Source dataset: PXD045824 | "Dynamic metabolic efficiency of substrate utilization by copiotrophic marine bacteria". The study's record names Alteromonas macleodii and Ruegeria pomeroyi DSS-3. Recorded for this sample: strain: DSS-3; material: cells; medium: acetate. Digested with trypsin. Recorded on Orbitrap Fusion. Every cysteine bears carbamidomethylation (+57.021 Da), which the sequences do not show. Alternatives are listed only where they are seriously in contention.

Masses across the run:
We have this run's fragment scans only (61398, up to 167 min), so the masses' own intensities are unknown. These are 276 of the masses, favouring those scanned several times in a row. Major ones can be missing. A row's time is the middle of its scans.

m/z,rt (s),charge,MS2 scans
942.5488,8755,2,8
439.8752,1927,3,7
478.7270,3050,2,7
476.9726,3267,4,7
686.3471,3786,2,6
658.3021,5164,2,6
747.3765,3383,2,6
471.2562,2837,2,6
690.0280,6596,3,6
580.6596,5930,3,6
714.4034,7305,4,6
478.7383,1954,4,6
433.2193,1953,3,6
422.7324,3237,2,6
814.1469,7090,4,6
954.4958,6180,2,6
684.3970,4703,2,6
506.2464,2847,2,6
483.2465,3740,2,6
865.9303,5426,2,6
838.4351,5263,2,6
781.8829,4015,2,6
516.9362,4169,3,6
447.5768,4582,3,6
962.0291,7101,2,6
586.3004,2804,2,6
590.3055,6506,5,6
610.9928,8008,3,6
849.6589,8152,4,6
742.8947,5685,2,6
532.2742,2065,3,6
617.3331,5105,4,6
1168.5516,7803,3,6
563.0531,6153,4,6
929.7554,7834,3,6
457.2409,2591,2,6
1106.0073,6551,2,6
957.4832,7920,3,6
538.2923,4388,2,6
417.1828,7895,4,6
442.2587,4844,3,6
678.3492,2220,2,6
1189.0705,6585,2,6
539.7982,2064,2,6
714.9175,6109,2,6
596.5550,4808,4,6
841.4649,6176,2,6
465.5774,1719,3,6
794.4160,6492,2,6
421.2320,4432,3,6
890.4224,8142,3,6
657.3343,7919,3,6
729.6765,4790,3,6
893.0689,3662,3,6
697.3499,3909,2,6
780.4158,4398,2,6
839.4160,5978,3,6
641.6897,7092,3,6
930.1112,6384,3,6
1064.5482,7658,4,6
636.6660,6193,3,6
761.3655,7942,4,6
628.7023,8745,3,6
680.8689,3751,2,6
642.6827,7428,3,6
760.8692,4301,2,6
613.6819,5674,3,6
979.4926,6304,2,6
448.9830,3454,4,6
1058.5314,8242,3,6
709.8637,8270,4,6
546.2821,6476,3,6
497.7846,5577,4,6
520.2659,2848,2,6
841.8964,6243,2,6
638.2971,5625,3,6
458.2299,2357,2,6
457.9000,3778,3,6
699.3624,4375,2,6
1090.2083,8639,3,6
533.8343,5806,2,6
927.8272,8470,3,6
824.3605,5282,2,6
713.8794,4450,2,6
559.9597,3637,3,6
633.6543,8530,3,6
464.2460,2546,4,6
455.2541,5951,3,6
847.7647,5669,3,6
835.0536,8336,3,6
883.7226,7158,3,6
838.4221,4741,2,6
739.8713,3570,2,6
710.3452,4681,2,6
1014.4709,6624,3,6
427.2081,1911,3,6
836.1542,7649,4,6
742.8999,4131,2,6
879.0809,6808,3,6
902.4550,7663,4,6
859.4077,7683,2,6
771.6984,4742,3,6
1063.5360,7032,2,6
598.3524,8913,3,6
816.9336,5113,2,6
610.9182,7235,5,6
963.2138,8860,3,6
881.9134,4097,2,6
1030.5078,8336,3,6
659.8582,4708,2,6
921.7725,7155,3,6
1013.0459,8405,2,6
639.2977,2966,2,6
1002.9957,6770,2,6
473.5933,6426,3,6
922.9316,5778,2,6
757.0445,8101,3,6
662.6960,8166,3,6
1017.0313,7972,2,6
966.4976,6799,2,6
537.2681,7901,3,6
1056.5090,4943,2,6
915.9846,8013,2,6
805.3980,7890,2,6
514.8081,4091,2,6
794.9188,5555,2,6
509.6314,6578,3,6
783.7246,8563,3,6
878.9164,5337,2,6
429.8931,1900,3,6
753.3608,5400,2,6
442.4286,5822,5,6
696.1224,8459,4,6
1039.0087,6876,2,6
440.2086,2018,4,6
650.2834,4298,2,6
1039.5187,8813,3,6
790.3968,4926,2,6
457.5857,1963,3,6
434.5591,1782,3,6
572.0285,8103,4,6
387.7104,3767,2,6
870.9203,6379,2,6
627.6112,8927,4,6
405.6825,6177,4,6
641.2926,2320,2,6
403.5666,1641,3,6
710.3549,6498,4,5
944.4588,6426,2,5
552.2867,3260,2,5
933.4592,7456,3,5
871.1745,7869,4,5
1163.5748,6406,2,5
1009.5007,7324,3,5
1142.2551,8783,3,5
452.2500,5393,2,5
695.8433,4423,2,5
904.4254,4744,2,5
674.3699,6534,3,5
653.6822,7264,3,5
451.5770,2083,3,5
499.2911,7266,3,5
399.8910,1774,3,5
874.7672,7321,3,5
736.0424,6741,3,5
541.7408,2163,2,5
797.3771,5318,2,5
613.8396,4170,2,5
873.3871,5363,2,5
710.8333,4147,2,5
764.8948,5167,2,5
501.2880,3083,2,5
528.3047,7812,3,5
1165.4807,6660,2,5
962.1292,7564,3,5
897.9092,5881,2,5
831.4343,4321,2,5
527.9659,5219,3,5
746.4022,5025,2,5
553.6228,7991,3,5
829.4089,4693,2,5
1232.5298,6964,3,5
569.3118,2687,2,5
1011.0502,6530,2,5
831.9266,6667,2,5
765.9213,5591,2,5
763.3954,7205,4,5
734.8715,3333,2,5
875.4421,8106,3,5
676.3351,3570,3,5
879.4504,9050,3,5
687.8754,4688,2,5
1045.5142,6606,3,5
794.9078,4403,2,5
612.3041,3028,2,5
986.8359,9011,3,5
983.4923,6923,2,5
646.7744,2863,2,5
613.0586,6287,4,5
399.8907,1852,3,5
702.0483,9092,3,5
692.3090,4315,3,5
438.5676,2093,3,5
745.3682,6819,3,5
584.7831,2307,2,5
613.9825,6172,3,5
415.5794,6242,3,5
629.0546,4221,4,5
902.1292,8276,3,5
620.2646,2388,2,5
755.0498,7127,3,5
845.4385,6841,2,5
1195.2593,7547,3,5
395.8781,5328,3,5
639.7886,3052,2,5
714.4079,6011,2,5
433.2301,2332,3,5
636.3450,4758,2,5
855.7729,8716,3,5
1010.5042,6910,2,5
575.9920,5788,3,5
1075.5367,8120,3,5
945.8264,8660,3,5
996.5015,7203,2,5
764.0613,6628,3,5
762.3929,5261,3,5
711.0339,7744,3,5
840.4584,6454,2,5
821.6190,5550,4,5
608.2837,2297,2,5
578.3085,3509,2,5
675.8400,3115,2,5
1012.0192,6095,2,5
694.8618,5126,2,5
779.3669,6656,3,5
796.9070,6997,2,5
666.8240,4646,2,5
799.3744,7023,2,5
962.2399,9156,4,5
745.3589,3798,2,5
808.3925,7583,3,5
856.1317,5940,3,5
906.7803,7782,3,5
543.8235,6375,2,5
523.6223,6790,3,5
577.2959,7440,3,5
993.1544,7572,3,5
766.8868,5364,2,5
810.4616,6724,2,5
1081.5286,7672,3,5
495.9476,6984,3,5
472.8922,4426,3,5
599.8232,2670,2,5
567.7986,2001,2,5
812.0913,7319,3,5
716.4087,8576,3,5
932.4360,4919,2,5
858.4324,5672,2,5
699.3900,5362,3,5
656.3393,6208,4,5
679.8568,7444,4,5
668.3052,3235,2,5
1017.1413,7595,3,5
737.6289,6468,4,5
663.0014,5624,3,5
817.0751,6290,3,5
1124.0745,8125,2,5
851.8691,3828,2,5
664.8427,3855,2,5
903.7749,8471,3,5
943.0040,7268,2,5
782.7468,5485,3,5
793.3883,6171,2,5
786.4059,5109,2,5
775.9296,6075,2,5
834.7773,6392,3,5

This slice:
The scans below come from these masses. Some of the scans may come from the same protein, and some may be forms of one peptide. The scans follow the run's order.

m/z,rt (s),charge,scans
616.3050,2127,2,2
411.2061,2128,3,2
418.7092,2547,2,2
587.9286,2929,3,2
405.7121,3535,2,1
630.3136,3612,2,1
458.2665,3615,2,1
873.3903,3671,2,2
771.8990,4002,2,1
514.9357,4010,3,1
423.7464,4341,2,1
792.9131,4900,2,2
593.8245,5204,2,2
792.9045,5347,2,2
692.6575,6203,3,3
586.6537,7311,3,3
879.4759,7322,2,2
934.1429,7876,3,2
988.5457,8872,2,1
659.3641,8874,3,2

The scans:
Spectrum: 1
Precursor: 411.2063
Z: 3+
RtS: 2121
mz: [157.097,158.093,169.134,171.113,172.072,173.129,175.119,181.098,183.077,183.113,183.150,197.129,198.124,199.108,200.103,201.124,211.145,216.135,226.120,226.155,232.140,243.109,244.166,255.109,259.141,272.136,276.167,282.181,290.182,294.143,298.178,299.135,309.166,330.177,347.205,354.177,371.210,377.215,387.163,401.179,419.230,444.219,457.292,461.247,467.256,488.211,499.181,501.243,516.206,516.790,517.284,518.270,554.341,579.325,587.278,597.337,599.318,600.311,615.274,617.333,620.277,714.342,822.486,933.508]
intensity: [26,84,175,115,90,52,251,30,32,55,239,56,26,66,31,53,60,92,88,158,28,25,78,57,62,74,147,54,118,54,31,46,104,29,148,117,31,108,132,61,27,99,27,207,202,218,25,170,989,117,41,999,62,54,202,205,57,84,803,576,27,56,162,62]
Ion assignments:
| m/z | ion |
|---|---|
| 175.119 | y_1 +R |
| 276.167 | y_2 +T |
| 347.205 | y_3 +A |
| 461.247 | y_4 +N |
| 518.270 | y_5 +G |
| 617.333 | y_6 +V |
| 272.136 | b_2 +DR |
| 387.163 | b_3 +D |
| 516.206 | b_4 +E |
| 615.274 | b_5 +V |
| 714.342 | b_6 +V |
| 158.093 | y_1-NH3 |
| 259.141 | y_2-NH3 |
| 330.177 | y_3-NH3 |
| 444.219 | y_4-NH3 |
| 501.243 | y_5-NH3 |
| 600.311 | y_6-NH3 |
| 255.109 | b_2-NH3 |
| 499.181 | b_4-NH3 |
| 299.135 | b_5-H2O 2+ |
| 488.211 | a_4 |
| 587.278 | a_5 |
| 157.097 | int VG |
| 172.072 | int GN |
| 243.109 | int GNA |
| 401.179 | int RDE |
Interpretation: DRDEVVGNATR (0.99)
From: Protein RecA (recA, Q5LRU0)

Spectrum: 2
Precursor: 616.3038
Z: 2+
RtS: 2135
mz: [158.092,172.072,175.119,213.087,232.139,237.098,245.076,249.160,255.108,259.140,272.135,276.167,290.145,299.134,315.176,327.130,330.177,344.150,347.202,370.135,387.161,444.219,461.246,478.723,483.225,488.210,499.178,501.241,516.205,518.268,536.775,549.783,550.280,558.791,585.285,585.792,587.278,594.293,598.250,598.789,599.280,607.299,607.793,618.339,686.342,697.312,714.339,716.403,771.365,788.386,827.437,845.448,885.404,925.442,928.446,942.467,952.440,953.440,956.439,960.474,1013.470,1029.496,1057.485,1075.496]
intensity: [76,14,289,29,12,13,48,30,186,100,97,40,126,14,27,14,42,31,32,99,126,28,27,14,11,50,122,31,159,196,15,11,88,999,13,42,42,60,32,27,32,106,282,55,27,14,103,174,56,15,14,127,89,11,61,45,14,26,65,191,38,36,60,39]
The same neutral mass as scan 1, at another charge and at about the same time. The peaks in common include scan 1's b_3, b_4, b_6, y_1, y_2, y_3, y_4 and y_5.
Ion assignments:
| m/z | ion |
|---|---|
| 175.119 | y_1 +R |
| 276.167 | y_2 +T |
| 347.202 | y_3 +A |
| 461.246 | y_4 +N |
| 518.268 | y_5 +G |
| 716.403 | y_7 +VV |
| 845.448 | y_8 +E |
| 960.474 | y_9 +D |
| 558.791 | y_10 2+ +R |
| 272.135 | b_2 +DR |
| 387.161 | b_3 +D |
| 516.205 | b_4 +E |
| 714.339 | b_6 +VV |
| 771.365 | b_7 +G |
| 885.404 | b_8 +N |
| 956.439 | b_9 +A |
| 478.723 | b_9 2+ |
| 1057.485 | b_10 +T |
| 158.092 | y_1-NH3 |
| 259.140 | y_2-NH3 |
| 330.177 | y_3-NH3 |
| 444.219 | y_4-NH3 |
| 501.241 | y_5-NH3 |
| 827.437 | y_8-H2O |
| 942.467 | y_9-H2O |
| 549.783 | y_10-H2O 2+ |
| 550.280 | y_10-NH3 2+ |
| 255.108 | b_2-NH3 |
| 370.135 | b_3-NH3 |
| 499.178 | b_4-NH3 |
| 598.250 | b_5-NH3 |
| 299.134 | b_5-H2O 2+ |
| 697.312 | b_6-NH3 |
| 488.210 | a_4 |
| 686.342 | a_6 |
| 928.446 | a_9 |
| 1029.496 | a_10 |
| 607.299 | parent-H2O 2+ |
| 607.793 | parent-NH3 2+ |
| 172.072 | int GN |
| 245.076 | int DE |
Interpretation: DRDEVVGNATR (0.99)
From: Protein RecA (recA, Q5LRU0)

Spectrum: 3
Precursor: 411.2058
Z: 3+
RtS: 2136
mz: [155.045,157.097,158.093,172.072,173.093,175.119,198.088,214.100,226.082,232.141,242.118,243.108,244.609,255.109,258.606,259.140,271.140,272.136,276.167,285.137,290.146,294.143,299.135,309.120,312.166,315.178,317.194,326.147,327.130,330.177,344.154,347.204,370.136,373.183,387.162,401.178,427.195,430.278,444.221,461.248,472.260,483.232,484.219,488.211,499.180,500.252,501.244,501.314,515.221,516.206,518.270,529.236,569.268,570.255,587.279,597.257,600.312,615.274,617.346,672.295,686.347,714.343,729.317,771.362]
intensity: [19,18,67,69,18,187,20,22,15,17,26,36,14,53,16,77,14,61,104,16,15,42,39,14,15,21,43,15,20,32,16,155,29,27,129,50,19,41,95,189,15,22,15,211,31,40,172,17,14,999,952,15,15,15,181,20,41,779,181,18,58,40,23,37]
Same precursor as scan 1 and at about the same time. Recurring here: scan 1's b_4, b_5, b_6, y_1, y_2, y_3, y_4 and y_5.
Ion assignments:
| m/z | ion |
|---|---|
| 175.119 | y_1 +R |
| 276.167 | y_2 +T |
| 347.204 | y_3 +A |
| 461.248 | y_4 +N |
| 518.270 | y_5 +G |
| 272.136 | b_2 +DR |
| 387.162 | b_3 +D |
| 516.206 | b_4 +E |
| 258.606 | b_4 2+ |
| 615.274 | b_5 +V |
| 714.343 | b_6 +V |
| 771.362 | b_7 +G |
| 158.093 | y_1-NH3 |
| 259.140 | y_2-NH3 |
| 330.177 | y_3-NH3 |
| 444.221 | y_4-NH3 |
| 501.244 | y_5-NH3 |
| 600.312 | y_6-NH3 |
| 255.109 | b_2-NH3 |
| 370.136 | b_3-NH3 |
| 499.180 | b_4-NH3 |
| 597.257 | b_5-H2O |
| 299.135 | b_5-H2O 2+ |
| 488.211 | a_4 |
| 587.279 | a_5 |
| 686.347 | a_6 |
| 157.097 | int VG |
| 172.072 | int GN |
| 173.093 | int AT |
| 243.108 | int GNA |
| 271.140 | int VGN |
| 344.154 | int GNAT |
| 401.178 | int RDE |
Interpretation: DRDEVVGNATR (0.99)
From: Protein RecA (recA, Q5LRU0)
Probable second peptide in the scan: AREENEALAAR, 3+, precursor 410.55. Ions: y_3 317.194, y_4 430.278, y_5 501.314, b_6 729.317

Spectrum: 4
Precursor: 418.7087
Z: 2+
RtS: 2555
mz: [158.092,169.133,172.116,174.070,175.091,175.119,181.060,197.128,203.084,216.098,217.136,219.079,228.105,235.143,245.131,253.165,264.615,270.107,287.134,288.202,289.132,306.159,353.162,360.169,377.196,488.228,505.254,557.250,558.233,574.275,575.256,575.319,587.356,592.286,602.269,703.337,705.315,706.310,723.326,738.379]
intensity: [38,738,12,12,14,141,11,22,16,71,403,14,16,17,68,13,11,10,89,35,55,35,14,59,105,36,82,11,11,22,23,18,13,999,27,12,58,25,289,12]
Ion assignments:
| m/z | ion |
|---|---|
| 175.119 | y_1 +R |
| 306.159 | y_2 +M |
| 377.196 | y_3 +A |
| 505.254 | y_4 +Q |
| 592.286 | y_5 +S |
| 723.326 | y_6 +M |
| 245.131 | b_2 +LM |
| 158.092 | y_1-NH3 |
| 289.132 | y_2-NH3 |
| 360.169 | y_3-NH3 |
| 488.228 | y_4-NH3 |
| 574.275 | y_5-H2O |
| 575.256 | y_5-NH3 |
| 705.315 | y_6-H2O |
| 353.162 | y_6-H2O 2+ |
| 217.136 | a_2 |
| 175.091 | int AM-CO |
| 203.084 | int AM |
| 216.098 | int SQ |
| 219.079 | int MS |
| 287.134 | int SQA |
Interpretation: LMSQAMR (0.99)
From: Protein RecA (recA, Q5LRU0)

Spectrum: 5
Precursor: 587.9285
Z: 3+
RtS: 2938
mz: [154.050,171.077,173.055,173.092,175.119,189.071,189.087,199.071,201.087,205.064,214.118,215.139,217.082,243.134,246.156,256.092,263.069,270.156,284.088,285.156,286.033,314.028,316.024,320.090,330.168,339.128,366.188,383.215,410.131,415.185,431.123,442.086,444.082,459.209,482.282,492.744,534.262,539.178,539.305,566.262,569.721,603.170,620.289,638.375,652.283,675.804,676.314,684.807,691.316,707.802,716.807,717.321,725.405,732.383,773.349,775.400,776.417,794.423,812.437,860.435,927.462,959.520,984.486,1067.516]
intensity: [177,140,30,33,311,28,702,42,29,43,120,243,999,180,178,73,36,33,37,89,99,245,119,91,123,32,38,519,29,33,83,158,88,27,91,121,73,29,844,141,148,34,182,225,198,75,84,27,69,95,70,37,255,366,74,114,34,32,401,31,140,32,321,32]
Ion assignments:
| m/z | ion |
|---|---|
| 175.119 | y_1 +R |
| 246.156 | y_2 +A |
| 383.215 | y_3 +H |
| 482.282 | y_4 +V |
| 539.305 | y_5 +G |
| 270.156 | y_5 2+ |
| 638.375 | y_6 +V |
| 725.405 | y_7 +S |
| 812.437 | y_8 +S |
| 927.462 | y_9 +D |
| 984.486 | y_10 +G |
| 492.744 | y_10 2+ |
| 566.262 | y_11 2+ +M[Oxidation] |
| 652.283 | y_13 2+ +GD |
| 716.807 | y_14 2+ +E |
| 773.349 | y_15 2+ +L |
| 217.082 | b_2 +SE |
| 330.168 | b_3 +L |
| 459.209 | b_4 +E |
| 366.188 | y_3-NH3 |
| 794.423 | y_8-H2O |
| 1067.516 | y_11-CH4SO |
| 534.262 | y_11-CH4SO 2+ |
| 620.289 | y_13-CH4SO 2+ |
| 684.807 | y_14-CH4SO 2+ |
| 707.802 | y_14-H2O 2+ |
| 199.071 | b_2-H2O |
| 189.087 | a_2 |
| 173.055 | int GD |
| 205.064 | int M[Oxidation]G |
| 215.139 | int EL-CO |
| 243.134 | int EL |
| 263.069 | int DM[Oxidation] |
| 320.090 | int GDM[Oxidation] |
| 415.185 | int LEGD |
Interpretation: SELEGDM[Oxidation]GDSSVGVHAR (0.99)
From: Protein RecA (recA, Q5LRU0)

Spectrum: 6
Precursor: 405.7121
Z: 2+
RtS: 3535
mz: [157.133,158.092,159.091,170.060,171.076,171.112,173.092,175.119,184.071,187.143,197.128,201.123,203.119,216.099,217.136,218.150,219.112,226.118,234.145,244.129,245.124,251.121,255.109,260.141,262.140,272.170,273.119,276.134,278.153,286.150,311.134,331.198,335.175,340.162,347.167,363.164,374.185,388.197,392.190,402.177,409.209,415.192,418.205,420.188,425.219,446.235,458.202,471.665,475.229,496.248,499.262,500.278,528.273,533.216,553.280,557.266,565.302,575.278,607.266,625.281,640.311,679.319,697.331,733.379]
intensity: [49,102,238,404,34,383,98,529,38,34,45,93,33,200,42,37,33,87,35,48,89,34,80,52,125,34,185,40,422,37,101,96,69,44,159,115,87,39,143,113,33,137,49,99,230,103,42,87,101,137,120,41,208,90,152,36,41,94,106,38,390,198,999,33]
Ion assignments:
| m/z | ion |
|---|---|
| 278.153 | y_2 +MK |
| 425.219 | y_3 +F |
| 553.280 | y_5 +GA |
| 640.311 | y_6 +S |
| 697.331 | y_7 +G |
| 171.112 | b_2 +LG |
| 260.141 | y_2-H2O |
| 679.319 | y_7-H2O |
| 340.162 | y_7-H2O 2+ |
| 216.099 | int SGA |
| 273.119 | int GSGA |
| 276.134 | int GAF |
| 363.164 | int SGAF |
Interpretation: LGSGAFMK (0.98)
From: Thymidine phosphorylase (deoA, Q5LPB9)

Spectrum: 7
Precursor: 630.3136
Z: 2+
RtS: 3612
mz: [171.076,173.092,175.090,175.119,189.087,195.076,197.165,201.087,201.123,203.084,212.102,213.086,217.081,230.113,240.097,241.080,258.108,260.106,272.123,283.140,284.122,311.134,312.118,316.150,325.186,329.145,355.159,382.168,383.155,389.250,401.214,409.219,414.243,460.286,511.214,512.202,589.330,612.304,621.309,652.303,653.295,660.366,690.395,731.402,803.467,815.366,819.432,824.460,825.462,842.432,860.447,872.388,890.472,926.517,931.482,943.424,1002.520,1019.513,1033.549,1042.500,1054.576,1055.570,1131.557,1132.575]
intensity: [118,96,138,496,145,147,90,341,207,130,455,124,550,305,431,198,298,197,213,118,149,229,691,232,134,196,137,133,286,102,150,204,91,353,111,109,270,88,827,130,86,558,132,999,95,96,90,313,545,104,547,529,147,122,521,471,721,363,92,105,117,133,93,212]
Ion assignments:
| m/z | ion |
|---|---|
| 175.119 | y_1 +R |
| 389.250 | y_3 +TL |
| 460.286 | y_4 +A |
| 589.330 | y_5 +E |
| 660.366 | y_6 +A |
| 731.402 | y_7 +A |
| 860.447 | y_8 +E |
| 931.482 | y_9 +A |
| 1002.520 | y_10 +A |
| 1131.557 | y_11 +E |
| 258.108 | b_2 +QE |
| 329.145 | b_3 +A |
| 842.432 | y_8-H2O |
| 240.097 | b_2-H2O |
| 241.080 | b_2-NH3 |
| 311.134 | b_3-H2O |
| 312.118 | b_3-NH3 |
| 382.168 | b_4-H2O |
| 383.155 | b_4-NH3 |
| 511.214 | b_5-H2O |
| 512.202 | b_5-NH3 |
| 230.113 | a_2 |
| 621.309 | parent-H2O 2+ |
| 173.092 | int AT |
| 201.087 | int EA |
| 272.123 | int EAA |
Interpretation: QEAAEAAEATLR (0.99)
From: Thymidine phosphorylase (deoA, Q5LPB9)
Probable second peptide in the scan: KIEAEYLAPAR, 2+, precursor 630.85. Ions: y_4 414.243, y_6 690.395, y_7 819.432, y_8 890.472, y_9 1019.513

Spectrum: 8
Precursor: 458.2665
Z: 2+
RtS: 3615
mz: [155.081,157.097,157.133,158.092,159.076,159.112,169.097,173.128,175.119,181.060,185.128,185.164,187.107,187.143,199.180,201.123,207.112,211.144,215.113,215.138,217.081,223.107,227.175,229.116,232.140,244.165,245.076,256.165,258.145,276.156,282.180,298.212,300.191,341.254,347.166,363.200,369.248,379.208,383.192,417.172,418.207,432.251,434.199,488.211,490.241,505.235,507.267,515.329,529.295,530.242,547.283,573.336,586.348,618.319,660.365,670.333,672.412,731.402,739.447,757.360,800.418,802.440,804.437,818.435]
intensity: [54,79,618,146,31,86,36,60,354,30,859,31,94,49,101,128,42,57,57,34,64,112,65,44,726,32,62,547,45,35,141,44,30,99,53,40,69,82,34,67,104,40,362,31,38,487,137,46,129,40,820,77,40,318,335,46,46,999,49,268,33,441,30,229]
Ion assignments:
| m/z | ion |
|---|---|
| 175.119 | y_1 +R |
| 232.140 | y_2 +G |
| 347.166 | y_3 +D |
| 434.199 | y_4 +S |
| 547.283 | y_5 +I |
| 660.365 | y_6 +I |
| 731.402 | y_7 +A |
| 802.440 | y_8 +A |
| 185.128 | b_2 +IA |
| 256.165 | b_3 +A |
| 369.248 | b_4 +I |
| 158.092 | y_1-NH3 |
| 215.113 | y_2-NH3 |
| 417.172 | y_4-NH3 |
| 157.133 | a_2 |
| 341.254 | a_4 |
| 173.128 | int IS-CO |
| 199.180 | int II-CO |
| 201.123 | int IS |
| 227.175 | int II |
| 298.212 | int AII |
Interpretation: IAAIISDGR (0.99)
From: Thymidine phosphorylase (deoA, Q5LPB9)
Probable second peptide in the scan: VSLLSGGER, 2+, precursor 459.26. Ions: b_2 187.107, b_3 300.191, y_4 418.207, y_5 505.235, y_6 618.319, y_8 818.435

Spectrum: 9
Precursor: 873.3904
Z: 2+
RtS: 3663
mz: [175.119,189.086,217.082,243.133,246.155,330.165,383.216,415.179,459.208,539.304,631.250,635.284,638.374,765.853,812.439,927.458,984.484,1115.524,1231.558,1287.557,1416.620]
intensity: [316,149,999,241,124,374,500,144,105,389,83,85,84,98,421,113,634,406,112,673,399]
Against scan 5, this peptide measures about 16.00 Da lighter. The peaks in common include that scan's y_1, y_2, y_3, y_5, y_6, y_8, y_9 and y_10.
Ion assignments:
| m/z | ion |
|---|---|
| 175.119 | y_1 +R |
| 246.155 | y_2 +A |
| 383.216 | y_3 +H |
| 539.304 | y_5 +GV |
| 638.374 | y_6 +V |
| 812.439 | y_8 +SS |
| 927.458 | y_9 +D |
| 984.484 | y_10 +G |
| 1115.524 | y_11 +M |
| 1287.557 | y_13 +GD |
| 1416.620 | y_14 +E |
| 217.082 | b_2 +SE |
| 330.165 | b_3 +L |
| 459.208 | b_4 +E |
| 631.250 | b_6 +GD |
| 635.284 | y_13-H2O 2+ |
| 189.086 | a_2 |
| 243.133 | int EL |
| 415.179 | int LEGD |
Interpretation: SELEGDMGDSSVGVHAR (0.99)
From: Protein RecA (recA, Q5LRU0)

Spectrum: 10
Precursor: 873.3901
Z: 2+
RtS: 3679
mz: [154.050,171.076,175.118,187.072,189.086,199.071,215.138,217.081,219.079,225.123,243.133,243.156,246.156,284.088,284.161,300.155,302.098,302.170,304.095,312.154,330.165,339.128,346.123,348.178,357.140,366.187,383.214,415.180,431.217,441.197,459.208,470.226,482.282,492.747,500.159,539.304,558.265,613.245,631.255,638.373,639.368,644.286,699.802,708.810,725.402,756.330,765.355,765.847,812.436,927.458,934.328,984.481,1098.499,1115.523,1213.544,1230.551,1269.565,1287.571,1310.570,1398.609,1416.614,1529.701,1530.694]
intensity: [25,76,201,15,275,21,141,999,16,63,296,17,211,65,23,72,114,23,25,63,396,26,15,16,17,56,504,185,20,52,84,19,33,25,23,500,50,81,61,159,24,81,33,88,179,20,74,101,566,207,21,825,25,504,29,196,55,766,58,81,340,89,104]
Same precursor as scan 9 and at about the same time. The peaks in common include scan 9's y_5, y_6, y_8, y_9, y_10, y_11, y_13 and y_14.
Ion assignments:
| m/z | ion |
|---|---|
| 175.118 | y_1 +R |
| 246.156 | y_2 +A |
| 383.214 | y_3 +H |
| 482.282 | y_4 +V |
| 539.304 | y_5 +G |
| 638.373 | y_6 +V |
| 725.402 | y_7 +S |
| 812.436 | y_8 +S |
| 927.458 | y_9 +D |
| 984.481 | y_10 +G |
| 492.747 | y_10 2+ |
| 1115.523 | y_11 +M |
| 558.265 | y_11 2+ |
| 1230.551 | y_12 +D |
| 1287.571 | y_13 +G |
| 644.286 | y_13 2+ |
| 1416.614 | y_14 +E |
| 708.810 | y_14 2+ |
| 1529.701 | y_15 +L |
| 765.355 | y_15 2+ |
| 217.081 | b_2 +SE |
| 330.165 | b_3 +L |
| 459.208 | b_4 +E |
| 631.255 | b_6 +GD |
| 366.187 | y_3-NH3 |
| 1098.499 | y_11-NH3 |
| 1269.565 | y_13-H2O |
| 1398.609 | y_14-H2O |
| 699.802 | y_14-H2O 2+ |
| 199.071 | b_2-H2O |
| 312.154 | b_3-H2O |
| 441.197 | b_4-H2O |
| 613.245 | b_6-H2O |
| 189.086 | a_2 |
| 302.170 | a_3 |
| 187.072 | int EG |
| 215.138 | int EL-CO |
| 225.123 | int EL-H2O |
| 243.133 | int EL |
| 284.088 | int EGD-H2O |
| 300.155 | int LEG |
| 302.098 | int EGD |
| 304.095 | int GDM |
| 415.180 | int LEGD |
| 1530.694 | y_15 M+1 |
Interpretation: SELEGDMGDSSVGVHAR (0.99)
From: Protein RecA (recA, Q5LRU0)

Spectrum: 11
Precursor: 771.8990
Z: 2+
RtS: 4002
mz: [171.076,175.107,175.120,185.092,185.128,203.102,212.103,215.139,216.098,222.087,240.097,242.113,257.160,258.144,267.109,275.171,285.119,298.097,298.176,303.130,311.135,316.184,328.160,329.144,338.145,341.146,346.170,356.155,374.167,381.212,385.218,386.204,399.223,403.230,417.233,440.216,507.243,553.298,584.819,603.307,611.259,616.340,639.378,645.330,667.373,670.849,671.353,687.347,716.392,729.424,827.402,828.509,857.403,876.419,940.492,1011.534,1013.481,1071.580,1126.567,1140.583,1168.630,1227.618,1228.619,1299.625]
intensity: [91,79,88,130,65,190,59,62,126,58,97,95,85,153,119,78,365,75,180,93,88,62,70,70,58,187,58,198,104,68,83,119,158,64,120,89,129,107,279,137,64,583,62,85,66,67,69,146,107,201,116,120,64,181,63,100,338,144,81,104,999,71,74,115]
Ion assignments:
| m/z | ion |
|---|---|
| 275.171 | y_2 +QK |
| 403.230 | y_3 +Q |
| 603.307 | y_5 +AE |
| 716.392 | y_6 +I |
| 876.419 | y_7 +C |
| 1013.481 | y_8 +H |
| 507.243 | y_8 2+ |
| 1126.567 | y_9 +L |
| 1227.618 | y_10 +T |
| 670.849 | y_11 2+ +L |
| 203.102 | b_2 +TT |
| 316.184 | b_3 +L |
| 417.233 | b_4 +T |
| 667.373 | b_6 +LH |
| 827.402 | b_7 +C |
| 940.492 | b_8 +I |
| 1011.534 | b_9 +A |
| 1140.583 | b_10 +E |
| 257.160 | y_2-H2O |
| 258.144 | y_2-NH3 |
| 385.218 | y_3-H2O |
| 386.204 | y_3-NH3 |
| 185.092 | b_2-H2O |
| 298.176 | b_3-H2O |
| 399.223 | b_4-H2O |
| 175.107 | a_2 |
| 639.378 | a_6 |
| 311.135 | int AEQ-H2O |
| 329.144 | int AEQ |
| 671.353 | y_11 2+ M+1 |
| 1228.619 | y_10 M+1 |
Interpretation: TTLTLHCIAEQQK (0.99)
From: Protein RecA (recA, Q5LRU0)

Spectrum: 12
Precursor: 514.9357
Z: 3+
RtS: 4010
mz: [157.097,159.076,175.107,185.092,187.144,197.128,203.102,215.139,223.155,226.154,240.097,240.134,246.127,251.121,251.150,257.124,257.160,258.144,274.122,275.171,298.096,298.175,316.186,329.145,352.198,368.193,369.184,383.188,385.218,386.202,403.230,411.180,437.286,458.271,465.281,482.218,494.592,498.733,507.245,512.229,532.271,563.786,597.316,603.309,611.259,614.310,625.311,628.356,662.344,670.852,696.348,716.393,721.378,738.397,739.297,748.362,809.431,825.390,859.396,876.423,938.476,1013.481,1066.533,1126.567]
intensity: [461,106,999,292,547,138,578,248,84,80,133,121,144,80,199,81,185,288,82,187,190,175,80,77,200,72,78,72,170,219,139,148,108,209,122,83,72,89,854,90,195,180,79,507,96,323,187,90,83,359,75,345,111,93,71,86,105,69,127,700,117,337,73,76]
Same neutral mass as scan 11, at another charge and at about the same time. Recurring here: scan 11's y_3, y_5, y_6, y_7, y_8, y_8 2+, y_9 and y_11 2+.
Ion assignments:
| m/z | ion |
|---|---|
| 275.171 | y_2 +QK |
| 403.230 | y_3 +Q |
| 532.271 | y_4 +E |
| 603.309 | y_5 +A |
| 716.393 | y_6 +I |
| 876.423 | y_7 +C |
| 1013.481 | y_8 +H |
| 507.245 | y_8 2+ |
| 1126.567 | y_9 +L |
| 563.786 | y_9 2+ |
| 614.310 | y_10 2+ +T |
| 670.852 | y_11 2+ +L |
| 721.378 | y_12 2+ +T |
| 203.102 | b_2 +TT |
| 316.186 | b_3 +L |
| 257.160 | y_2-H2O |
| 258.144 | y_2-NH3 |
| 385.218 | y_3-H2O |
| 386.202 | y_3-NH3 |
| 859.396 | y_7-NH3 |
| 498.733 | y_8-NH3 2+ |
| 662.344 | y_11-NH3 2+ |
| 185.092 | b_2-H2O |
| 298.175 | b_3-H2O |
| 175.107 | a_2 |
| 187.144 | int TL-CO |
| 197.128 | int TL-H2O |
| 215.139 | int TL |
| 223.155 | int LH-CO |
| 246.127 | int CI-CO |
| 251.150 | int LH |
| 257.124 | int QQ |
| 274.122 | int CI |
| 298.096 | int HC |
| 329.145 | int AEQ |
| 352.198 | int TLH |
| 411.180 | int LHC |
| 465.281 | int LTLH |
| 482.218 | int HCIA |
| 512.229 | int TLHC |
Interpretation: TTLTLHCIAEQQK (0.99)
From: Protein RecA (recA, Q5LRU0)

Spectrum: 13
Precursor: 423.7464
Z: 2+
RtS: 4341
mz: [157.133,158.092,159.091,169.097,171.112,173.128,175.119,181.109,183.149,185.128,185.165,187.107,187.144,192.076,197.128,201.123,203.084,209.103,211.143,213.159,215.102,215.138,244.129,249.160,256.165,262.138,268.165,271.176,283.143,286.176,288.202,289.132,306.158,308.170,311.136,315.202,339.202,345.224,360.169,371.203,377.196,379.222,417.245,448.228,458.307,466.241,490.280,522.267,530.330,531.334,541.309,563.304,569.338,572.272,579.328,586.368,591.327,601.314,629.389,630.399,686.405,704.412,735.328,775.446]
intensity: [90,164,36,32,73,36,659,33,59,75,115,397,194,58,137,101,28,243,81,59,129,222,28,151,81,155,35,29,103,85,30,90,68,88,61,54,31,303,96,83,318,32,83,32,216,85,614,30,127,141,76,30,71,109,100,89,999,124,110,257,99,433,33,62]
Ion assignments:
| m/z | ion |
|---|---|
| 175.119 | y_1 +R |
| 306.158 | y_2 +M |
| 377.196 | y_3 +A |
| 490.280 | y_4 +L |
| 591.327 | y_5 +T |
| 704.412 | y_6 +L |
| 775.446 | y_7 +A |
| 256.165 | b_3 +AAL |
| 158.092 | y_1-NH3 |
| 289.132 | y_2-NH3 |
| 360.169 | y_3-NH3 |
| 686.405 | y_6-H2O |
| 379.222 | y_7-H2O 2+ |
| 339.202 | b_4-H2O |
| 157.133 | int AL-CO |
| 185.128 | int AL |
| 187.144 | int LT-CO |
| 197.128 | int LT-H2O |
| 203.084 | int AM |
| 215.138 | int LT |
| 268.165 | int ALT-H2O |
| 286.176 | int ALT |
Interpretation: AALTLAMR (0.99)
From: Thymidine phosphorylase (deoA, Q5LPB9)

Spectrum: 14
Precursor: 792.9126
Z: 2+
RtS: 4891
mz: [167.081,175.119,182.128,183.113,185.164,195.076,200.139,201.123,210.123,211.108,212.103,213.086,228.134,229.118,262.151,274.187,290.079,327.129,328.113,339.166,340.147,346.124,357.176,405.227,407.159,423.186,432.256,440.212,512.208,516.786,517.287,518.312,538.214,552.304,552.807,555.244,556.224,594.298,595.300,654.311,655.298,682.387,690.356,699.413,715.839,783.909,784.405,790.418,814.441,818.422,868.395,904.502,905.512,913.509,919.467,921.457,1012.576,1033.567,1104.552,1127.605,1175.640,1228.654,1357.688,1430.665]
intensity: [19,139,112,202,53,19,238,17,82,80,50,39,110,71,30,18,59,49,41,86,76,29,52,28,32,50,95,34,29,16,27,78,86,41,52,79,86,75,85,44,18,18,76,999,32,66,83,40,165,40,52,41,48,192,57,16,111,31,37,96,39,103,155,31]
Ion assignments:
| m/z | ion |
|---|---|
| 175.119 | y_1 +R |
| 262.151 | y_2 +S |
| 432.256 | y_4 +GL |
| 699.413 | y_7 +PAV |
| 814.441 | y_8 +D |
| 913.509 | y_9 +V |
| 1012.576 | y_10 +V |
| 1127.605 | y_11 +D |
| 1228.654 | y_12 +T |
| 1357.688 | y_13 +E |
| 228.134 | b_2 +QV |
| 357.176 | b_3 +E |
| 682.387 | y_7-NH3 |
| 210.123 | b_2-H2O |
| 211.108 | b_2-NH3 |
| 339.166 | b_3-H2O |
| 340.147 | b_3-NH3 |
| 440.212 | b_4-H2O |
| 555.244 | b_5-H2O |
| 556.224 | b_5-NH3 |
| 654.311 | b_6-H2O |
| 655.298 | b_6-NH3 |
| 868.395 | b_8-H2O |
| 200.139 | a_2 |
| 783.909 | parent-H2O 2+ |
| 784.405 | parent-NH3 2+ |
| 183.113 | int LS-H2O |
| 201.123 | int LS |
| 213.086 | int DP |
| 229.118 | int VE |
| 328.113 | int ETD-H2O |
| 346.124 | int ETD |
Interpretation: QVETDVVDPAVGLSR (0.99)
From: Thymidine phosphorylase (deoA, Q5LPB9)
Probable second peptide in the scan: IVDDDGNTLPNDGQTQGDLMVR, 3+, precursor 791.70. Ions: y_2 274.187, y_3 405.227, y_4 518.312, y_6 690.356, y_7 818.422, y_8 919.467, y_10 1104.552, y_13 1430.665

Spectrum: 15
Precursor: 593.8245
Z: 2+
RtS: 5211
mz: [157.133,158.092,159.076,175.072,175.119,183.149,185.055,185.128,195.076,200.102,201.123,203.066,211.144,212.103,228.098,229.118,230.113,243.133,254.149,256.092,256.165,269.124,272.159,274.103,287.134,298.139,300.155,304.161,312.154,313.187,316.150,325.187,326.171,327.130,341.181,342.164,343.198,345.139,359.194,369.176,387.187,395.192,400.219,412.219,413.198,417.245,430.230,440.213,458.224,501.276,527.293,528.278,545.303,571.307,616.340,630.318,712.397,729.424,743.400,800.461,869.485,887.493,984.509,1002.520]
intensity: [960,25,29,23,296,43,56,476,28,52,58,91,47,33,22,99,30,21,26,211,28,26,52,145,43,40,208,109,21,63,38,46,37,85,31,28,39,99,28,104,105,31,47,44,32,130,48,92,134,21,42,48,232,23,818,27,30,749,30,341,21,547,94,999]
Ion assignments:
| m/z | ion |
|---|---|
| 175.119 | y_1 +R |
| 304.161 | y_2 +E |
| 417.245 | y_3 +I |
| 545.303 | y_4 +Q |
| 616.340 | y_5 +A |
| 729.424 | y_6 +L |
| 800.461 | y_7 +A |
| 887.493 | y_8 +S |
| 1002.520 | y_9 +D |
| 185.128 | b_2 +AL |
| 300.155 | b_3 +D |
| 387.187 | b_4 +S |
| 458.224 | b_5 +A |
| 571.307 | b_6 +L |
| 158.092 | y_1-NH3 |
| 287.134 | y_2-NH3 |
| 400.219 | y_3-NH3 |
| 527.293 | y_4-H2O |
| 528.278 | y_4-NH3 |
| 712.397 | y_6-NH3 |
| 869.485 | y_8-H2O |
| 984.509 | y_9-H2O |
| 369.176 | b_4-H2O |
| 440.213 | b_5-H2O |
| 157.133 | a_2 |
| 272.159 | a_3 |
| 359.194 | a_4 |
| 430.230 | a_5 |
| 159.076 | int SA |
| 175.072 | int DS-CO |
| 185.055 | int DS-H2O |
| 200.102 | int AQ |
| 201.123 | int LD-CO |
| 203.066 | int DS |
| 229.118 | int LD |
| 243.133 | int IE |
| 256.092 | int DSA-H2O |
| 256.165 | int ALA |
| 274.103 | int DSA |
| 298.139 | int LDS-H2O |
| 313.187 | int LAQ |
| 316.150 | int LDS |
| 343.198 | int SALA |
Interpretation: ALDSALAQIER (0.99)
From: Protein RecA (recA, Q5LRU0)

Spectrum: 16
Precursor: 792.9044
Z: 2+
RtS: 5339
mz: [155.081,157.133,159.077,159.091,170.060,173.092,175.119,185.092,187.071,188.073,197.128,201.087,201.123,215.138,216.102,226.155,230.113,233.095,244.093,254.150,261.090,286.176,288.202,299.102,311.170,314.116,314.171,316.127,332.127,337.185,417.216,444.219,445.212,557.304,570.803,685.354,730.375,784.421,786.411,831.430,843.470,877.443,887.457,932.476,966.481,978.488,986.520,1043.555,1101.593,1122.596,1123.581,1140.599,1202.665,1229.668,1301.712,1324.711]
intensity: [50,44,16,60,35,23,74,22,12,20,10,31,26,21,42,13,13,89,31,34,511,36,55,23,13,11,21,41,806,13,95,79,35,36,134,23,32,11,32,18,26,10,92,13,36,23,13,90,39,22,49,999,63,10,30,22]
Ion assignments:
| m/z | ion |
|---|---|
| 175.119 | y_1 +R |
| 444.219 | y_4 +GPD |
| 557.304 | y_5 +L |
| 786.411 | y_7 +TQ |
| 887.457 | y_8 +T |
| 986.520 | y_9 +V |
| 1043.555 | y_10 +G |
| 1140.599 | y_11 +P |
| 570.803 | y_11 2+ |
| 1324.711 | y_13 +AI |
| 261.090 | b_2 +ME |
| 332.127 | b_3 +A |
| 445.212 | b_4 +I |
| 1122.596 | y_11-H2O |
| 314.116 | b_3-H2O |
| 1123.581 | b_11-H2O |
| 233.095 | a_2 |
| 417.216 | a_4 |
| 155.081 | int PG |
| 173.092 | int EA-CO |
| 201.087 | int EA |
| 201.123 | int VT |
| 230.113 | int TQ |
| 254.150 | int PGV |
| 314.171 | int EAI |
Interpretation: MEAIPGVTTQLGPDR (0.99)
From: Thymidine phosphorylase (deoA, Q5LPB9)

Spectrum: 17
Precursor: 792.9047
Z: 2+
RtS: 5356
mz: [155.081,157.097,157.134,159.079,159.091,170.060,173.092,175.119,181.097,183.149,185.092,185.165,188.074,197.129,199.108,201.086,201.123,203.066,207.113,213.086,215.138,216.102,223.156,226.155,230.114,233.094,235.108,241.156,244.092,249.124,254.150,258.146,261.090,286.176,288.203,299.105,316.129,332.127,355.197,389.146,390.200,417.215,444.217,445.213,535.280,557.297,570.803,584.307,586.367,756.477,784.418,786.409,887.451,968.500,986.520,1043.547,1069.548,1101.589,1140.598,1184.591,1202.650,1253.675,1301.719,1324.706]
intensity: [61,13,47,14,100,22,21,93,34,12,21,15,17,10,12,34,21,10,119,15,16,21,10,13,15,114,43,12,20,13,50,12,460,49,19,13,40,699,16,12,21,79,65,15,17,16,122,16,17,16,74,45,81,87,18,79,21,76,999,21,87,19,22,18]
Same precursor as scan 16 and at about the same time. Recurring here: scan 16's y_5, y_7, y_8, y_9, y_10, y_11, y_11 2+ and y_13.
Ion assignments:
| m/z | ion |
|---|---|
| 175.119 | y_1 +R |
| 444.217 | y_4 +GPD |
| 557.297 | y_5 +L |
| 786.409 | y_7 +TQ |
| 887.451 | y_8 +T |
| 986.520 | y_9 +V |
| 1043.547 | y_10 +G |
| 1140.598 | y_11 +P |
| 570.803 | y_11 2+ |
| 1253.675 | y_12 +I |
| 1324.706 | y_13 +A |
| 261.090 | b_2 +ME |
| 332.127 | b_3 +A |
| 445.213 | b_4 +I |
| 968.500 | y_9-H2O |
| 233.094 | a_2 |
| 417.215 | a_4 |
| 155.081 | int PG |
| 157.097 | int GV |
| 173.092 | int EA-CO |
| 185.092 | int PD-CO |
| 201.086 | int EA |
| 201.123 | int VT |
| 213.086 | int PD |
| 230.114 | int TQ |
| 254.150 | int PGV |
| 258.146 | int GVT |
| 355.197 | int PGVT |
| 584.307 | int PGVTTQ |
Interpretation: MEAIPGVTTQLGPDR (0.99)
From: Thymidine phosphorylase (deoA, Q5LPB9)

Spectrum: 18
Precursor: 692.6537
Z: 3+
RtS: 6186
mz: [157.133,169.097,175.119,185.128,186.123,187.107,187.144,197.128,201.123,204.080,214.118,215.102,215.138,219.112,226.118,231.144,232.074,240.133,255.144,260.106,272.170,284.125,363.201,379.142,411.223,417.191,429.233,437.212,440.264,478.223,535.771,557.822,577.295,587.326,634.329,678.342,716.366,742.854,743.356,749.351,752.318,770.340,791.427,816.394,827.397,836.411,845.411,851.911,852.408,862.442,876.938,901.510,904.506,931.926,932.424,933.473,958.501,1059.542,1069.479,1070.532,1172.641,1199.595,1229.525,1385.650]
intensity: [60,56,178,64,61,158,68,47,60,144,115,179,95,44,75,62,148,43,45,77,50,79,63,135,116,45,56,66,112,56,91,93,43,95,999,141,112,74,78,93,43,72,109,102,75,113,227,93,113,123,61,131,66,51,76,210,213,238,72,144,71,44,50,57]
Ion assignments:
| m/z | ion |
|---|---|
| 175.119 | y_1 +R |
| 634.329 | y_5 |
| 749.351 | y_6 +D |
| 862.442 | y_7 +L |
| 933.473 | y_8 +A |
| 1070.532 | y_9 +H |
| 535.771 | y_9 2+ |
| 1199.595 | y_10 +E |
| 1385.650 | y_12 +DA |
| 742.854 | y_13 2+ +V |
| 816.394 | y_14 2+ +F |
| 851.911 | y_15 2+ +A |
| 931.926 | y_16 2+ +C |
| 214.118 | b_3 +GGV |
| 770.340 | b_15 2+ |
| 845.411 | y_7-NH3 |
| 186.123 | a_3 |
| 379.142 | int CAF |
| 437.212 | int HALD |
| 743.356 | y_13 2+ M+1 |
| 852.408 | y_15 2+ M+1 |
| 932.424 | y_16 2+ M+1 |
Interpretation: GGVCAFVDAEHALDPQYAR (0.90)
From: Protein RecA (recA, Q5LRU0)
Probable second peptide in the scan: MQAEGANSPADVLLTVDTSR, 3+, precursor 692.34. Ions: b_2 260.106, y_3 363.201, y_4 478.223, y_5 577.295, y_6 678.342, y_7 791.427, y_8 904.506

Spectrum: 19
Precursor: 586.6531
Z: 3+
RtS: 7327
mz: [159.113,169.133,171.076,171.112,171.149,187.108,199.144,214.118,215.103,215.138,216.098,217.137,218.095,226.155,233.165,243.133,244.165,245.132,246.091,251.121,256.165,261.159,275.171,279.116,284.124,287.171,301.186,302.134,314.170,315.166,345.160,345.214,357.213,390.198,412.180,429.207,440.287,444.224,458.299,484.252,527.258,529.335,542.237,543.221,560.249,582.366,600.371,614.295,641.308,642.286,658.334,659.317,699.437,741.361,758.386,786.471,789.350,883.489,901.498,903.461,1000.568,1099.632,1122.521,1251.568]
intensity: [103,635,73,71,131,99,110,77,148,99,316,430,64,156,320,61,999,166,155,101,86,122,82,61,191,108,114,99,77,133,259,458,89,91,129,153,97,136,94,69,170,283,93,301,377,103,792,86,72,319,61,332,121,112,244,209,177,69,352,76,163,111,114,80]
Ion assignments:
| m/z | ion |
|---|---|
| 244.165 | y_2 +PK |
| 345.214 | y_3 +T |
| 458.299 | y_4 +L |
| 529.335 | y_5 +A |
| 600.371 | y_6 +A |
| 699.437 | y_7 +V |
| 786.471 | y_8 +S |
| 901.498 | y_9 +D |
| 1000.568 | y_10 +V |
| 1099.632 | y_11 +V |
| 216.098 | b_3 +SGA |
| 315.166 | b_4 +V |
| 429.207 | b_5 +N |
| 560.249 | b_6 +M |
| 659.317 | b_7 +V |
| 758.386 | b_8 +V |
| 226.155 | y_2-H2O |
| 440.287 | y_4-H2O |
| 256.165 | y_5-H2O 2+ |
| 582.366 | y_6-H2O |
| 883.489 | y_9-H2O |
| 412.180 | b_5-NH3 |
| 542.237 | b_6-H2O |
| 543.221 | b_6-NH3 |
| 641.308 | b_7-H2O |
| 642.286 | b_7-NH3 |
| 741.361 | b_8-NH3 |
| 287.171 | a_4 |
| 159.113 | int SV-CO |
| 171.112 | int AV |
| 171.149 | int VV-CO |
| 187.108 | int SV |
| 199.144 | int VV |
| 214.118 | int VN |
| 215.103 | int VD |
| 215.138 | int LT |
| 218.095 | int NM-CO |
| 246.091 | int NM |
| 284.124 | int VDS-H2O |
| 302.134 | int VDS |
| 314.170 | int VVD |
| 345.160 | int VNM |
| 357.213 | int AALT |
| 444.224 | int VNMV |
Interpretation: SGAVNMVVVDSVAALTPK (0.99)
From: Protein RecA (recA, Q5LRU0)
Probable second peptide in the scan: LMFLEGYLFDHDAGK, 3+, precursor 585.95. Ions: b_2 245.132, y_3 275.171, y_4 390.198, y_5 527.258, y_7 789.350, y_10 1122.521, y_11 1251.568

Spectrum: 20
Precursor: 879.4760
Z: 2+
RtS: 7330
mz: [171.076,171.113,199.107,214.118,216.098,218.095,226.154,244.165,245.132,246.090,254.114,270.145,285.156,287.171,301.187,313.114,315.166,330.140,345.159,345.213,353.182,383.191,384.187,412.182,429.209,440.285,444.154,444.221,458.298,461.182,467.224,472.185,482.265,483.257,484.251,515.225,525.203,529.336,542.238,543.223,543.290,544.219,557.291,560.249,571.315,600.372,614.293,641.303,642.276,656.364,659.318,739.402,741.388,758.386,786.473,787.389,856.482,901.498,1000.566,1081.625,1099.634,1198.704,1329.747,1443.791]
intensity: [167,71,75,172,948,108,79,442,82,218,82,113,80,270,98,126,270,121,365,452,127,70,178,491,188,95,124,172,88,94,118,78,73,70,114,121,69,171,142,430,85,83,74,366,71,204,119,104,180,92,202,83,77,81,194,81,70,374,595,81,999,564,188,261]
Same neutral mass as scan 19, at another charge and at about the same time. Shared peaks include scan 19's y_3, y_4, y_5, y_6, y_8, y_9, y_10 and y_11.
Ion assignments:
| m/z | ion |
|---|---|
| 244.165 | y_2 +PK |
| 345.213 | y_3 +T |
| 458.298 | y_4 +L |
| 529.336 | y_5 +A |
| 600.372 | y_6 +A |
| 786.473 | y_8 +SV |
| 901.498 | y_9 +D |
| 1000.566 | y_10 +V |
| 1099.634 | y_11 +V |
| 1198.704 | y_12 +V |
| 1329.747 | y_13 +M |
| 1443.791 | y_14 +N |
| 216.098 | b_3 +SGA |
| 315.166 | b_4 +V |
| 429.209 | b_5 +N |
| 560.249 | b_6 +M |
| 659.318 | b_7 +V |
| 758.386 | b_8 +V |
| 226.154 | y_2-H2O |
| 440.285 | y_4-H2O |
| 1081.625 | y_11-H2O |
| 656.364 | y_13-H2O 2+ |
| 412.182 | b_5-NH3 |
| 542.238 | b_6-H2O |
| 543.223 | b_6-NH3 |
| 641.303 | b_7-H2O |
| 287.171 | a_4 |
| 171.113 | int AV |
| 199.107 | int TP |
| 214.118 | int VN |
| 218.095 | int NM-CO |
| 246.090 | int NM |
| 285.156 | int AVN |
| 345.159 | int VNM |
Interpretation: SGAVNMVVVDSVAALTPK (0.99)
From: Protein RecA (recA, Q5LRU0)

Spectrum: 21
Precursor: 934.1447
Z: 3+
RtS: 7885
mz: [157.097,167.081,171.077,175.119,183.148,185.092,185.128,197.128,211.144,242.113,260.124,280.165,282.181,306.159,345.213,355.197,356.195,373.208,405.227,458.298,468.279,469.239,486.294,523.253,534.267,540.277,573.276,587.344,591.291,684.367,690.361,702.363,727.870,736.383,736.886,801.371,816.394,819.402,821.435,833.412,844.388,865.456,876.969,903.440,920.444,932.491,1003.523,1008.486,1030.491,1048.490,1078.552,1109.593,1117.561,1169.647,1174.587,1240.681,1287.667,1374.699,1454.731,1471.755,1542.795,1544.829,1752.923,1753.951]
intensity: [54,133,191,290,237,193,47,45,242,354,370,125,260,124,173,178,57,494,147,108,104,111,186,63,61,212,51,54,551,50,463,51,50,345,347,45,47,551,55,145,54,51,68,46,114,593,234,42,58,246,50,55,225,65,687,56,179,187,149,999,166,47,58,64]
Ion assignments:
| m/z | ion |
|---|---|
| 175.119 | y_1 +R |
| 306.159 | y_2 +M |
| 405.227 | y_3 +V |
| 534.267 | y_4 +E |
| 591.291 | y_5 +G |
| 690.361 | y_6 +V |
| 819.402 | y_7 +E |
| 932.491 | y_8 +L |
| 1003.523 | y_9 +A |
| 1117.561 | y_10 +N |
| 1174.587 | y_11 +G |
| 1287.667 | y_12 +L |
| 1374.699 | y_13 +S |
| 1471.755 | y_14 +P |
| 736.383 | y_14 2+ |
| 1542.795 | y_15 +A |
| 1752.923 | y_17 +PL |
| 876.969 | y_17 2+ |
| 260.124 | b_3 +TSA |
| 373.208 | b_4 +L |
| 486.294 | b_5 +I |
| 587.344 | b_6 +T |
| 702.363 | b_7 +D |
| 833.412 | b_8 +M |
| 920.444 | b_9 +S |
| 1048.490 | b_10 +Q |
| 573.276 | y_5-H2O |
| 1454.731 | y_14-NH3 |
| 727.870 | y_14-NH3 2+ |
| 171.077 | b_2-H2O |
| 242.113 | b_3-H2O |
| 355.197 | b_4-H2O |
| 468.279 | b_5-H2O |
| 1030.491 | b_10-H2O |
| 345.213 | a_4 |
| 458.298 | a_5 |
| 157.097 | int VG |
| 167.081 | int PS-H2O |
| 183.148 | int PL-CO |
| 185.092 | int PS |
| 185.128 | int AL |
| 211.144 | int PL |
| 282.181 | int PLA |
| 356.195 | int LGNA |
| 469.239 | int PSLGN |
| 540.277 | int PSLGNA |
| 736.886 | y_14 2+ M+1 |
Interpretation: TSALITDMSQPLAPSLGNALEVGEVMR (0.99)
From: Thymidine phosphorylase (deoA, Q5LPB9)

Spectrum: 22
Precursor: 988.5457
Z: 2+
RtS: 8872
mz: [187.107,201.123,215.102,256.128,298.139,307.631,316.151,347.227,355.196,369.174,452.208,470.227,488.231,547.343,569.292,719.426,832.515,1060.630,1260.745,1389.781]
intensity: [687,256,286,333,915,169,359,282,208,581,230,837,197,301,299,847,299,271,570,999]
Ion assignments:
| m/z | ion |
|---|---|
| 347.227 | y_3 +LSK |
| 547.343 | y_5 +SI |
| 719.426 | y_7 +TA |
| 832.515 | y_8 +I |
| 1060.630 | y_10 +DL |
| 1260.745 | y_12 +SL |
| 1389.781 | y_13 +E |
| 215.102 | b_2 +DV |
| 316.151 | b_3 +T |
| 488.231 | b_5 +AT |
| 298.139 | b_3-H2O |
| 369.174 | b_4-H2O |
| 470.227 | b_5-H2O |
| 569.292 | b_6-H2O |
| 187.107 | a_2 |
| 201.123 | int VT |
Interpretation: DVTATVESLDLITASILSK (0.99)
From: Thymidine phosphorylase (deoA, Q5LPB9)

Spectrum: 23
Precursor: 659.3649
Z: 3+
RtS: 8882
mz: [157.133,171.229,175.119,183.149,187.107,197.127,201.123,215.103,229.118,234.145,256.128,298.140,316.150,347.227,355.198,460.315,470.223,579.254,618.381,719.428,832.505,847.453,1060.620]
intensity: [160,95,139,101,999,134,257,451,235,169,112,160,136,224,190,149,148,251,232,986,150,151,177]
Same neutral mass as scan 22, in a different charge state and at about the same time. Shared peaks include scan 22's b_2, b_3, y_3, y_7, y_8 and y_10.
Ion assignments:
| m/z | ion |
|---|---|
| 234.145 | y_2 +SK |
| 347.227 | y_3 +L |
| 460.315 | y_4 +I |
| 618.381 | y_6 +AS |
| 719.428 | y_7 +T |
| 832.505 | y_8 +I |
| 1060.620 | y_10 +DL |
| 215.103 | b_2 +DV |
| 316.150 | b_3 +T |
| 298.140 | b_3-H2O |
| 470.223 | b_5-H2O |
| 187.107 | a_2 |
| 201.123 | int VT |
| 229.118 | int VE |
Interpretation: DVTATVESLDLITASILSK (0.99)
From: Thymidine phosphorylase (deoA, Q5LPB9)

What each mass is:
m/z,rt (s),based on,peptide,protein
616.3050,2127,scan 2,DRDEVVGNATR,recA
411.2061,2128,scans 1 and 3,DRDEVVGNATR,recA
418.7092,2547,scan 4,LMSQAMR,recA
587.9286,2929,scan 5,SELEGDM[Oxidation]GDSSVGVHAR,recA
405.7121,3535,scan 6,LGSGAFMK,deoA
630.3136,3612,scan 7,QEAAEAAEATLR,deoA
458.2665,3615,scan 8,IAAIISDGR,deoA
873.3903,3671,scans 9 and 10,SELEGDMGDSSVGVHAR,recA
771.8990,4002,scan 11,TTLTLHCIAEQQK,recA
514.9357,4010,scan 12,TTLTLHCIAEQQK,recA
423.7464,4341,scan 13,AALTLAMR,deoA
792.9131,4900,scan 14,QVETDVVDPAVGLSR,deoA
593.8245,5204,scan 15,ALDSALAQIER,recA
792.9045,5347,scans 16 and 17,MEAIPGVTTQLGPDR,deoA
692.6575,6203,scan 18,GGVCAFVDAEHALDPQYAR,recA
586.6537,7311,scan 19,SGAVNMVVVDSVAALTPK,recA
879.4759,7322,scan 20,SGAVNMVVVDSVAALTPK,recA
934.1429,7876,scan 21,TSALITDMSQPLAPSLGNALEVGEVMR,deoA
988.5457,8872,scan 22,DVTATVESLDLITASILSK,deoA
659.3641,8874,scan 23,DVTATVESLDLITASILSK,deoA

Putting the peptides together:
- Scans 1, 2, 3, 4, 5, 9, 10, 11, 12, 15, 18, 19 and 20: 7 peptides of Protein RecA (recA, Q5LRU0). These scans cover residues 12-22, 77-89, 91-109, 139-180 and 237-247 of its 347 residues.
- Scans 6, 7, 8, 13, 14, 16, 17, 21, 22 and 23: 8 peptides of Thymidine phosphorylase (deoA, Q5LPB9). These scans cover residues 56-63, 123-137, 168-186, 201-208, 231-257, 296-304, 367-381 and 403-414 of its 436 residues.